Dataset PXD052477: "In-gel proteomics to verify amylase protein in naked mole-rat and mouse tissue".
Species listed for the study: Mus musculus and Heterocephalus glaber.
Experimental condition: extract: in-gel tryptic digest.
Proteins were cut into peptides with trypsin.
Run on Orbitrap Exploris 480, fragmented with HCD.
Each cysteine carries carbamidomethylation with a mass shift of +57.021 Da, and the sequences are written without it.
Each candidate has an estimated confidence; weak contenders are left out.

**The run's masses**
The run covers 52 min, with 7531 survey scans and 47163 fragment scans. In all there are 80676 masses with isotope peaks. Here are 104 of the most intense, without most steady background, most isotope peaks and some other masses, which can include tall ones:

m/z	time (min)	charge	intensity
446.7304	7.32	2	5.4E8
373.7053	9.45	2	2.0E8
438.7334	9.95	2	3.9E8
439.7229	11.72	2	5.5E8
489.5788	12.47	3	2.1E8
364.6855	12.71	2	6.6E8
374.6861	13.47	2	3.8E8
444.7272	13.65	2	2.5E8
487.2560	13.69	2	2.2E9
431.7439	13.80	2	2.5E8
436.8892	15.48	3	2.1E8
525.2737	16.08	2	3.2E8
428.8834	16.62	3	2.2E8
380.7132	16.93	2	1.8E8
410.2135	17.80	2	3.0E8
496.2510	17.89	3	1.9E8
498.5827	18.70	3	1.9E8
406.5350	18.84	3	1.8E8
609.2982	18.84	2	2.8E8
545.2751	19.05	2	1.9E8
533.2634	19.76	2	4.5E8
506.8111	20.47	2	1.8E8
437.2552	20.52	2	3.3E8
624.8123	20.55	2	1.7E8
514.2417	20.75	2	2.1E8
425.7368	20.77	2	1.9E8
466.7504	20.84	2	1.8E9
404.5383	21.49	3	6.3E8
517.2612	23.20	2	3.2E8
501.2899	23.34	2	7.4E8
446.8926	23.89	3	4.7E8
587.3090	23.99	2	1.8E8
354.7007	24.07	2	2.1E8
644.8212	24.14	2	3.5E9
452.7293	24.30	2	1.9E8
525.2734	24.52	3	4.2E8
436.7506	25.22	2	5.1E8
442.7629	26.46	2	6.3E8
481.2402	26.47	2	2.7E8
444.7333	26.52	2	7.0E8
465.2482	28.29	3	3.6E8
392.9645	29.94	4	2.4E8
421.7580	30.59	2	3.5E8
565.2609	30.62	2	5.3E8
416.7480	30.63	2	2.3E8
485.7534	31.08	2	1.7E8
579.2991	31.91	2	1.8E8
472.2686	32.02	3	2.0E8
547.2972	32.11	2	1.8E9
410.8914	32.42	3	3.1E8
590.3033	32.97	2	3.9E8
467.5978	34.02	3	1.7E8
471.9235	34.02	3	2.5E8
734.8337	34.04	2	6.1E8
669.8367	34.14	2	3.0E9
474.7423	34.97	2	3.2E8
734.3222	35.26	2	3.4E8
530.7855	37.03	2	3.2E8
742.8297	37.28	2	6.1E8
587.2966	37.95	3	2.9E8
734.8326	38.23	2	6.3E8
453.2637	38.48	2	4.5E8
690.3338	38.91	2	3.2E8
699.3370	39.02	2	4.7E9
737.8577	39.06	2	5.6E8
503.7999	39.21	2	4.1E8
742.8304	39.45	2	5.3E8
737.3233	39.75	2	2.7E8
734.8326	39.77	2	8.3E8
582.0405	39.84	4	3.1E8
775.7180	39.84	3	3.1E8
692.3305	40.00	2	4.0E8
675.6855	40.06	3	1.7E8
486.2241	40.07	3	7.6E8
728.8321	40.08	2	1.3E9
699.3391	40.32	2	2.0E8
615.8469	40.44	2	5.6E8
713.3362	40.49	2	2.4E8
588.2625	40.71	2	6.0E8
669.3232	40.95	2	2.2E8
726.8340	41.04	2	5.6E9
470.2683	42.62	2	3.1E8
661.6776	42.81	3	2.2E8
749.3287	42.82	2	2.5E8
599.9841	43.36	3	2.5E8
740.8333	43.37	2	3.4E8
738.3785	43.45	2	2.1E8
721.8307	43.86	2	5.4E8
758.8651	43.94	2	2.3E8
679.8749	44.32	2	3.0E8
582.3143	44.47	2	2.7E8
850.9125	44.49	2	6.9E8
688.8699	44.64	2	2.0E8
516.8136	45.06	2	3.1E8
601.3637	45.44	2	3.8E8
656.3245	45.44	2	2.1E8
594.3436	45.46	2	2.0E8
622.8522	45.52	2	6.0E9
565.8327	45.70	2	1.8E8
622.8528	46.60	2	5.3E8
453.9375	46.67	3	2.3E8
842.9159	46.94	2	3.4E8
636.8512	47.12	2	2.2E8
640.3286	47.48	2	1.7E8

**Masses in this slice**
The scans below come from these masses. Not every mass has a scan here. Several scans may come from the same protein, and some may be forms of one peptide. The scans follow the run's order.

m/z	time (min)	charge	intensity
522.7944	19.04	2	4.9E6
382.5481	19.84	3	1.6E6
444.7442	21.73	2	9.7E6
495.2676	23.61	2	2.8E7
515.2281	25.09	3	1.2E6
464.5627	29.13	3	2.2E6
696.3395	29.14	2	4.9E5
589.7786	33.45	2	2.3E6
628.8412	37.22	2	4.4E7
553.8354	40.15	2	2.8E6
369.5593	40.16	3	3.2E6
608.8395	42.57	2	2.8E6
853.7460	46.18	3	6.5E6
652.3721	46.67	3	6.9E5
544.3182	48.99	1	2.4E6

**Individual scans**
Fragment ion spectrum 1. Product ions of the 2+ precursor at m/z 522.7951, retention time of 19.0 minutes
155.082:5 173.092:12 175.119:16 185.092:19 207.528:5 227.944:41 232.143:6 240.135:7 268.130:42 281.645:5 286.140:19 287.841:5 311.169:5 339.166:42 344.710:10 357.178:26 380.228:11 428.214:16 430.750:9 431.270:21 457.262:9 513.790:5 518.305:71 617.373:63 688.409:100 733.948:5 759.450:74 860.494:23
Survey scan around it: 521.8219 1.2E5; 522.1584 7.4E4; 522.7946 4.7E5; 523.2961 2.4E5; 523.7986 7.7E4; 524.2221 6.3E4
Assigned peaks: 155.082 (int(AT-H2O)); 173.092 (int(AT)); 175.119 (y1); 185.092 (b2); 268.130 (b3-H2O); 286.140 (b3); 339.166 (b4-H2O); 344.710 (y7++); 357.178 (b4); 380.228 (y8++); 428.214 (b5); 430.750 (y9++); 431.270 (y4); 457.262 (y10-H2O++); 513.790 (precursor-H2O++); 518.305 (y5); 617.373 (y6); 688.409 (y7); 759.450 (y8); 860.494 (y9)
Peptide call: [Acetyl]-AATAAVSGAKR (0.99)
Source protein: 5-formyltetrahydrofolate cyclo-ligase (Mthfs, A0AAX6SCR8, Heterocephalus glaber)

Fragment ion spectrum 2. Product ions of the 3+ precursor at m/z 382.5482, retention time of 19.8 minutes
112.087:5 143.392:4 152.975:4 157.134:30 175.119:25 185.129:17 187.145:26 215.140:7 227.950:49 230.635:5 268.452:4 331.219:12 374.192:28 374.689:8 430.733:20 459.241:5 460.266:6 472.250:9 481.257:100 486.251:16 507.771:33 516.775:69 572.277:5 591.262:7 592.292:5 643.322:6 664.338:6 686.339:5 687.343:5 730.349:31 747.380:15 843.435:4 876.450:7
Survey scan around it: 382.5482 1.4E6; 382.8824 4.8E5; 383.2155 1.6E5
Assigned peaks: 112.087 (immonium R-NH3); 157.134 (a2); 175.119 (y1); 185.129 (b2); 187.145 (int(TL-CO)); 215.140 (int(TL)); 230.635 (y3++); 331.219 (y2); 374.192 (y6++); 430.733 (y7++); 460.266 (y3); 472.250 (y8-H2O++); 481.257 (y8++); 507.771 (y9-H2O++); 516.775 (y9++); 572.277 (y4-NH3); 643.322 (y5-NH3); 730.349 (y6-NH3); 747.380 (y6); 843.435 (y7-NH3)
Peptide call: LATLSAEERR (0.99)
Source protein: 5-formyltetrahydrofolate cyclo-ligase (Mthfs, A0AAX6SCR8, Heterocephalus glaber)

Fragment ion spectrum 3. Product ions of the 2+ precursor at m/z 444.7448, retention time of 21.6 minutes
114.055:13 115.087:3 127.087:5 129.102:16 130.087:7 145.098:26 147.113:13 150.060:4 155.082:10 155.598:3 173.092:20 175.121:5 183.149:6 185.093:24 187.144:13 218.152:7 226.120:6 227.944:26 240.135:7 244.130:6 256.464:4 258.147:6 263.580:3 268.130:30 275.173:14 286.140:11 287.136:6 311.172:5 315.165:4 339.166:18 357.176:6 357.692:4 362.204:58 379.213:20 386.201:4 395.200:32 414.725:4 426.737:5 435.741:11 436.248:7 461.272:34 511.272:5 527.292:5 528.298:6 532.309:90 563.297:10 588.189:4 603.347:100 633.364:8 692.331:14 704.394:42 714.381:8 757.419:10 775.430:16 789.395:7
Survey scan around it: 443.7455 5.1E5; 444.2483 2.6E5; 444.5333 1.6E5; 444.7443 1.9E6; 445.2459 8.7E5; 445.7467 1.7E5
Compared with scan 1, this peptide measures about 156.10 Da lighter. Shared peaks include scan 1's b2, b3 and b4. Shifted by that mass: scan 1's y4 to 275.173 (y3 here), y5 to 362.204 (y4 here), y6 to 461.272 (y5 here), y7 to 532.309 (y6 here), y8 to 603.347 (y7 here).
Assigned peaks: 114.055 (b1); 129.102 (y1-H2O); 130.087 (y1-NH3); 145.098 (int(AT-CO)); 147.113 (y1); 155.082 (int(AT-H2O)); 173.092 (int(AT)); 185.093 (b2); 218.152 (y2); 226.120 (int(ATA-H2O)); 244.130 (int(ATA)); 258.147 (a3); 268.130 (b3-H2O); 275.173 (y3); 286.140 (b3); 315.165 (int(ATAA)); 339.166 (b4-H2O); 357.176 (b4); 362.204 (y4); 379.213 (y9-H2O++); 435.741 (precursor-H2O++); 461.272 (y5); 532.309 (y6); 603.347 (y7); 704.394 (y8); 757.419 (y9-H2O); 775.430 (y9)
Peptide call: [Acetyl]-AATAAVSGAK (0.99)
Source protein: 5-formyltetrahydrofolate cyclo-ligase (Mthfs, A0AAX6SCR8, Heterocephalus glaber)

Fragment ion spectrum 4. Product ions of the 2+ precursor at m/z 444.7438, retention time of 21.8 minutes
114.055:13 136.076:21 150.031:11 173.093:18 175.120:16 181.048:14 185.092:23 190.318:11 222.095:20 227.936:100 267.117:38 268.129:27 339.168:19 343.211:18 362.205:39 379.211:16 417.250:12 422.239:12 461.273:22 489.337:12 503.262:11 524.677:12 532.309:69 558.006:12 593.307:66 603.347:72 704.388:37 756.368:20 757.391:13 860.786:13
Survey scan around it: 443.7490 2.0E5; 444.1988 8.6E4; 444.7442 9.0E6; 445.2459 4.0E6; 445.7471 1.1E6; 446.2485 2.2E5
The same precursor as scan 3 and at about the same time. Recurring here: that scan's b1, b2, y4, y5, y6, y7 and y8.
Assigned peaks: 114.055 (b1); 173.093 (int(AT)); 185.092 (b2); 268.129 (b3-H2O); 339.168 (b4-H2O); 362.205 (y4); 379.211 (y9-H2O++); 461.273 (y5); 532.309 (y6); 603.347 (y7); 704.388 (y8)
Peptide call: [Acetyl]-AATAAVSGAK (0.99)
Source protein: 5-formyltetrahydrofolate cyclo-ligase (Mthfs, A0AAX6SCR8, Heterocephalus glaber)

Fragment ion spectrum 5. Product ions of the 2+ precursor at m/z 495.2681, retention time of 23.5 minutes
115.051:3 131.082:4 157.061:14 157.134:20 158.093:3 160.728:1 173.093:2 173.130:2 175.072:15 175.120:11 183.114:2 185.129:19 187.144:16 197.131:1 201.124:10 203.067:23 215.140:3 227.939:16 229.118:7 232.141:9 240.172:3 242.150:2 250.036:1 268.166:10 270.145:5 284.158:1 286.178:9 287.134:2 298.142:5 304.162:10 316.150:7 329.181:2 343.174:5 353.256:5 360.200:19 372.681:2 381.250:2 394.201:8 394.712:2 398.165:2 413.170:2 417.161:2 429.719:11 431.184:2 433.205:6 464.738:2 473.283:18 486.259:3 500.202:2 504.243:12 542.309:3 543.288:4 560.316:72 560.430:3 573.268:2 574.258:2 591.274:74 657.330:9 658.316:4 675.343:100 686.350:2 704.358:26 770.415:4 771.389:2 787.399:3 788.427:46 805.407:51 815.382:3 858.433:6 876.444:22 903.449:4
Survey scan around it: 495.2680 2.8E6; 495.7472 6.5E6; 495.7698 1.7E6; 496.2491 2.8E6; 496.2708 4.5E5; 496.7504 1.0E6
Relative to scan 2, the neutral mass is about 156.10 Da lighter. Shared peaks include that scan's b2 and y1. Shifted by that mass: scan 2's y3 to 304.162 (y2 here), y6 to 591.274 (y5 here).
Assigned peaks: 157.134 (a2); 158.093 (y1-NH3); 175.120 (y1); 185.129 (b2); 268.166 (b3-H2O); 286.178 (b3); 287.134 (y2-NH3); 304.162 (y2); 381.250 (b4-H2O); 394.201 (y7-H2O++); 417.161 (int(SAEE)); 429.719 (y8-H2O++); 433.205 (y3); 486.259 (precursor-H2O++); 504.243 (y4); 573.268 (y5-H2O); 591.274 (y5); 686.350 (y6-H2O); 704.358 (y6); 787.399 (y7-H2O); 805.407 (y7); 858.433 (y8-H2O); 876.444 (y8)
Peptide call: LATLSAEER (0.99)
Source protein: 5-formyltetrahydrofolate cyclo-ligase (Mthfs, A0AAX6SCR8, Heterocephalus glaber)
Probable co-eluting peptide: SDLDSLQGR/2 at m/z 495.75, with 203.067 (b2); 232.141 (y2); 316.150 (b3); 360.200 (y3); 473.283 (y4); 560.316 (y5); 675.343 (y6); 788.427 (y7); 903.449 (y8)

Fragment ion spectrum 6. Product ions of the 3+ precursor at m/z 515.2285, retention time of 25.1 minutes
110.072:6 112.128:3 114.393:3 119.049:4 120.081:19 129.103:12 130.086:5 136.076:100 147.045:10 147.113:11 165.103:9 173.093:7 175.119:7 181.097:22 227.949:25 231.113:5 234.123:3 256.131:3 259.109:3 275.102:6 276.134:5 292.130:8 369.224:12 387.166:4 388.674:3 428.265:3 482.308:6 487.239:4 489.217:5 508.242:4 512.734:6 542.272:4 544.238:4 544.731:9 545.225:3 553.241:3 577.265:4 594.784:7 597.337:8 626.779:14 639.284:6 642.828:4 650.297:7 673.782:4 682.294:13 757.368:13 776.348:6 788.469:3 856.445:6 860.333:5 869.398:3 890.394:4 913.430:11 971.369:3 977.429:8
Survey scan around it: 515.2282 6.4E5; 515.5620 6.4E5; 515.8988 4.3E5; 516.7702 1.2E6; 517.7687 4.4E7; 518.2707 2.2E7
Assigned peaks: 110.072 (immonium H); 120.081 (immonium F); 129.103 (y1-H2O); 130.086 (y1-NH3); 136.076 (immonium Y); 147.113 (y1); 275.102 (b2-NH3); 276.134 (int(QF)); 292.130 (b2); 388.674 (y6++); 489.217 (y8++); 508.242 (y4); 544.238 (y9-H2O++); 544.731 (y9-NH3++); 553.241 (y9++); 626.779 (y10++); 639.284 (y5); 682.294 (y11-NH3++); 776.348 (y6); 890.394 (y7); 977.429 (y8)
Peptide call: YQFQSNHMDM[Oxidation]VK (0.90) / YQFQSNHM[Oxidation]DMVK (0.10)
Positional isomers that this scan does not fully resolve.
Source protein: 5-formyltetrahydrofolate cyclo-ligase (Mthfs, A0AAX6SCR8, Heterocephalus glaber)

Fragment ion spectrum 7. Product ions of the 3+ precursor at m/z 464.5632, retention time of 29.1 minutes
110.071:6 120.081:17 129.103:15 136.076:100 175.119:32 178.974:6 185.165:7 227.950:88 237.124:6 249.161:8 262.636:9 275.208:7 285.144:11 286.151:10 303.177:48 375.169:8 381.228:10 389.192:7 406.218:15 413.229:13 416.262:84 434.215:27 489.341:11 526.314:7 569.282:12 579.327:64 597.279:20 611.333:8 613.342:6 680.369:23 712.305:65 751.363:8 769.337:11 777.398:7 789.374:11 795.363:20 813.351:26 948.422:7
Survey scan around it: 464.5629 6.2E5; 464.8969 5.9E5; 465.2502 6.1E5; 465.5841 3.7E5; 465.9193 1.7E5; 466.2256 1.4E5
Assigned peaks: 136.076 (immonium Y); 175.119 (y1); 286.151 (y2-NH3); 303.177 (y2); 406.218 (a4); 416.262 (y3); 434.215 (b4); 569.282 (a5); 579.327 (y4); 597.279 (b5); 680.369 (y5); 712.305 (b6); 777.398 (y6-H2O); 813.351 (b7)
Peptide call: GRGYYDTYLQR (0.99)
Source protein: 5-formyltetrahydrofolate cyclo-ligase (Mthfs, A0AAX6SCR8, Heterocephalus glaber)

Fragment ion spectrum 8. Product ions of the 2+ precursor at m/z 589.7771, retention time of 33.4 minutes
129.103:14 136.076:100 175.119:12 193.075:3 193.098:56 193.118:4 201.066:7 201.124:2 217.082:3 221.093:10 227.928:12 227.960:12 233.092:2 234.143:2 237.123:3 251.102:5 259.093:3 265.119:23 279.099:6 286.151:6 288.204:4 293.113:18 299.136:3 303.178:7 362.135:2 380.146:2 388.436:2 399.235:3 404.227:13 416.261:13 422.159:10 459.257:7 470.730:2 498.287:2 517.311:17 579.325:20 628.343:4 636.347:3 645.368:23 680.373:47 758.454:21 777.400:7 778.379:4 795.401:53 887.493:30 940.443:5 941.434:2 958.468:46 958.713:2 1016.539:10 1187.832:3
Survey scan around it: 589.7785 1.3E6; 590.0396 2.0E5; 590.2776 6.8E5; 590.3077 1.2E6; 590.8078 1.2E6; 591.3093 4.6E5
Relative to scan 7, the neutral mass is about 213.13 Da lighter. The peaks in common include scan 7's y1, y2, y3, y4 and y5. Moved by the same mass: that scan's b4 to 221.093 (b2 here).
Assigned peaks: 136.076 (immonium Y); 175.119 (y1); 193.098 (a2); 217.082 (int(DT)); 221.093 (b2); 237.123 (int(TY-CO)); 251.102 (int(YD-CO)); 265.119 (int(TY)); 279.099 (int(YD)); 286.151 (y2-NH3); 303.178 (y2); 362.135 (int(YDT-H2O)); 380.146 (int(YDT)); 399.235 (y3-NH3); 416.261 (y3); 470.730 (y7-H2O++); 579.325 (y4); 680.373 (y5); 778.379 (y6-NH3); 795.401 (y6); 941.434 (y7-NH3); 958.468 (y7)
Peptide call: GYYDTYLQR (0.99)
Source protein: 5-formyltetrahydrofolate cyclo-ligase (Mthfs, A0AAX6SCR8, Heterocephalus glaber)
Probable co-eluting peptide: YEELQITAGR/2 at m/z 590.30, with 293.113 (b2); 404.227 (y4); 422.159 (b3); 517.311 (y5); 645.368 (y6); 758.454 (y7); 887.493 (y8); 1016.539 (y9)

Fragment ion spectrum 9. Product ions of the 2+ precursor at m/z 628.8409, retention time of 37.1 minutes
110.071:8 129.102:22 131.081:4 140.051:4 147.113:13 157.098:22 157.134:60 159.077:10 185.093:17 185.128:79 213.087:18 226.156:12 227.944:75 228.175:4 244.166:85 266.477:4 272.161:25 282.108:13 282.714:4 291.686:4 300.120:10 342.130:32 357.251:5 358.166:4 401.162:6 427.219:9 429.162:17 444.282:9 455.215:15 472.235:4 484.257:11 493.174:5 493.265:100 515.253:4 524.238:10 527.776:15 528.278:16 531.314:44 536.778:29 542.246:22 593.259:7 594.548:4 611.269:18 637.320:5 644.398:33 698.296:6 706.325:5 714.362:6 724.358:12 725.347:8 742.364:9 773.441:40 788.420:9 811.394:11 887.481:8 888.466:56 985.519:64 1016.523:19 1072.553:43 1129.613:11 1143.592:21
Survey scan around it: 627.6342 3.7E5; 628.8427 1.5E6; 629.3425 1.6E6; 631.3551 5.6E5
Assigned peaks: 129.102 (y1-H2O); 131.081 (int(AS-CO)); 147.113 (y1); 157.098 (int(SP-CO)); 157.134 (a2); 159.077 (int(AS)); 185.093 (int(SP)); 185.128 (b2); 213.087 (int(PD)); 226.156 (y2-H2O); 244.166 (y2); 272.161 (b3); 282.108 (int(SPD-H2O)); 300.120 (int(SPD)); 342.130 (int(PDE)); 357.251 (y3); 429.162 (int(SPDE)); 444.282 (y4); 455.215 (int(PDEI)); 484.257 (y9-H2O++); 493.265 (y9++); 527.776 (y10-H2O++); 528.278 (y10-H2O++ M+1); 531.314 (y5); 536.778 (y10++); 542.246 (int(PDEIS)); 644.398 (y6); 773.441 (y7); 888.466 (y8); 985.519 (y9); 1072.553 (y10); 1143.592 (y11)
Peptide call: LASPDEISSLPK (0.99)
Source protein: 5-formyltetrahydrofolate cyclo-ligase (Mthfs, A0AAX6SCR8, Heterocephalus glaber)

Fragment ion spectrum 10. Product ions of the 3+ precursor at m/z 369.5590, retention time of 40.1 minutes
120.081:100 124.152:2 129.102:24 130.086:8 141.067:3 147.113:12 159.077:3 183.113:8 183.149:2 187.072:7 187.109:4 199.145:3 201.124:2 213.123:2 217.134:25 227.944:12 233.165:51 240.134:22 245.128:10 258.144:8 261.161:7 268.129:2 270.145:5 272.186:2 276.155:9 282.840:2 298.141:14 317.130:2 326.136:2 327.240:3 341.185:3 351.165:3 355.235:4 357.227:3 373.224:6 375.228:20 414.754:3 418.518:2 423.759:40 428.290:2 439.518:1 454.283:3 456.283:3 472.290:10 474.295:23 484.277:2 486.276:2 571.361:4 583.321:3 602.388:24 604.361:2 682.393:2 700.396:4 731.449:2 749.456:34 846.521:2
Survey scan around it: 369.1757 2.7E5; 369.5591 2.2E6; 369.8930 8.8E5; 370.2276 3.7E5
Assigned peaks: 120.081 (immonium F); 129.102 (y1-H2O); 130.086 (y1-NH3); 147.113 (y1); 199.145 (int(VV)); 217.134 (int(PF-CO)); 233.165 (a2); 245.128 (int(PF)); 258.144 (y2-H2O); 261.161 (b2); 276.155 (y2); 282.840 (y7+++); 327.240 (int(KVV)); 373.224 (int(PFK)); 375.228 (y3); 414.754 (y7-H2O++); 423.759 (y7++); 456.283 (y4-H2O); 472.290 (int(PFKV)); 474.295 (y4); 571.361 (int(PFKVV)); 602.388 (y5); 731.449 (y6-H2O); 749.456 (y6); 846.521 (y7)
Peptide call: FLPFKVVEK (0.99)
Source protein: Endoplasmic reticulum chaperone BiP (Hspa5, P20029, Mus musculus)

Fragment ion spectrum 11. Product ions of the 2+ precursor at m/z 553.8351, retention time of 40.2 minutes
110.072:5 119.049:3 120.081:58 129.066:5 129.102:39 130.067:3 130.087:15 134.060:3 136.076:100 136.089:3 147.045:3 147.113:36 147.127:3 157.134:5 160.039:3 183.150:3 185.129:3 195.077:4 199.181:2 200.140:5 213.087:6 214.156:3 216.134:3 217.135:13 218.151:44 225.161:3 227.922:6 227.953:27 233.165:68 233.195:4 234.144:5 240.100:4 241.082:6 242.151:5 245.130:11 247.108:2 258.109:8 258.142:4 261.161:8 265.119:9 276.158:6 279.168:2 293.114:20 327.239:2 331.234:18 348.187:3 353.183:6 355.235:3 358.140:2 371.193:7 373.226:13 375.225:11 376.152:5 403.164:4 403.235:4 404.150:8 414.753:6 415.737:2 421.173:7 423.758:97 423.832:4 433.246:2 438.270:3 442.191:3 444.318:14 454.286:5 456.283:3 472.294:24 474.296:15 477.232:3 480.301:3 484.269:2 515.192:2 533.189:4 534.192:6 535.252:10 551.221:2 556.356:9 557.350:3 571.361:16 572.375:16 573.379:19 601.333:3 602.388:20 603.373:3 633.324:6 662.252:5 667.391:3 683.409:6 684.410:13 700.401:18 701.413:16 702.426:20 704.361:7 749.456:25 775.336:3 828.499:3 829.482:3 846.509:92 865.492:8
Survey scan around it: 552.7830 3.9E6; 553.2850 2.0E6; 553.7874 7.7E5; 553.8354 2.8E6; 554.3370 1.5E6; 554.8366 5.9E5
The same neutral mass as scan 10, in a different charge state and at about the same time. Recurring here: that scan's y1, y2, y3, y4, y5, y6, y7 and y7++.
Assigned peaks: 120.081 (immonium F); 129.102 (y1-H2O); 130.087 (y1-NH3); 147.113 (y1); 233.165 (a2); 258.142 (y2-H2O); 261.161 (b2); 276.158 (y2); 327.239 (int(KVV)); 373.226 (int(PFK)); 375.225 (y3); 414.753 (y7-H2O++); 423.758 (y7++); 456.283 (y4-H2O); 472.294 (int(PFKV)); 474.296 (y4); 480.301 (y8++); 571.361 (int(PFKVV)); 602.388 (y5); 700.401 (int(PFKVVE)); 749.456 (y6); 828.499 (y7-H2O); 829.482 (y7-NH3); 846.509 (y7)
Peptide call: FLPFKVVEK (0.99)
Source protein: Endoplasmic reticulum chaperone BiP (Hspa5, P20029, Mus musculus)

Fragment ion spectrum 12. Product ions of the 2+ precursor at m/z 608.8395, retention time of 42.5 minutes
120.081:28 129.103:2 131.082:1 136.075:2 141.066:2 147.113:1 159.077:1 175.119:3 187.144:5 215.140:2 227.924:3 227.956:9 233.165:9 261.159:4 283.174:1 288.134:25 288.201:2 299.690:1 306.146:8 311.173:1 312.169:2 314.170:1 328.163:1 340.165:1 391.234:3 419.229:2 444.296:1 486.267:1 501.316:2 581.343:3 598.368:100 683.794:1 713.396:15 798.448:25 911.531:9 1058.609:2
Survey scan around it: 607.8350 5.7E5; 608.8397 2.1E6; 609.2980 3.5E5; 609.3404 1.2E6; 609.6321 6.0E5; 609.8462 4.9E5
Assigned peaks: no ion series assigned
Peptide call: not identified

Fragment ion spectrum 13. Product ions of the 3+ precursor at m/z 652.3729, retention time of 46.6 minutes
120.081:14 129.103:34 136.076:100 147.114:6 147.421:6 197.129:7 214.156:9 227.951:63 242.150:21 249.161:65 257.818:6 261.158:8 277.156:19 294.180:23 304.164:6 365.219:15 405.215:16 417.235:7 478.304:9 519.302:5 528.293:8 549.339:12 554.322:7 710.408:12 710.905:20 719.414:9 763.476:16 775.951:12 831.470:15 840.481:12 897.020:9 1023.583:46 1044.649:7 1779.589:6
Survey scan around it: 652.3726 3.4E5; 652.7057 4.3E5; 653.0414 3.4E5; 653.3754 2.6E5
Assigned peaks: 120.081 (immonium F); 129.103 (y1-H2O); 136.076 (immonium Y); 147.114 (y1); 214.156 (int(LQ-CO)); 242.150 (int(LQ)); 249.161 (a2); 277.156 (b2); 294.180 (y2); 365.219 (y3); 405.215 (b3); 478.304 (y4); 549.339 (y5); 710.408 (y13-H2O++); 710.905 (y13-NH3++); 719.414 (y13++); 763.476 (y7); 775.951 (y14++); 831.470 (b15++); 1023.583 (y9)
Peptide call: YLQLQGTKPYTIALAFK (0.99)
Source protein: 5-formyltetrahydrofolate cyclo-ligase (Mthfs, A0AAX6SCR8, Heterocephalus glaber)

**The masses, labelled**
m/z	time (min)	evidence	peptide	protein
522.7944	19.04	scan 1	[Acetyl]-AATAAVSGAKR	Mthfs
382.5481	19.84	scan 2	LATLSAEERR	Mthfs
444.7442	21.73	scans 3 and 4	[Acetyl]-AATAAVSGAK	Mthfs
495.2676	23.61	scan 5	LATLSAEER	Mthfs
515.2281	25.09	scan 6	YQFQSNHMDM[Oxidation]VK (site uncertain)	Mthfs
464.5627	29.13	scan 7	GRGYYDTYLQR	Mthfs
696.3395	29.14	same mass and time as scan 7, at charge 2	GRGYYDTYLQR	Mthfs
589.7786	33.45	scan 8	GYYDTYLQR	Mthfs
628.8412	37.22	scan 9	LASPDEISSLPK	Mthfs
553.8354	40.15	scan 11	FLPFKVVEK	Hspa5
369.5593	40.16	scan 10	FLPFKVVEK	Hspa5
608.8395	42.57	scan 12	unassigned	-
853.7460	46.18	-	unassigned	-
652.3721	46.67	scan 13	YLQLQGTKPYTIALAFK	Mthfs
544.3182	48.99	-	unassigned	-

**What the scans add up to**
- Scans 1, 2, 3, 4, 5, 6, 7, 8, 9 and 13: 9 peptides of 5-formyltetrahydrofolate cyclo-ligase (Mthfs, A0AAX6SCR8, Heterocephalus glaber). These scans cover residues 2-12, 22-31, 84-107 and 168-195 of its 222 residues.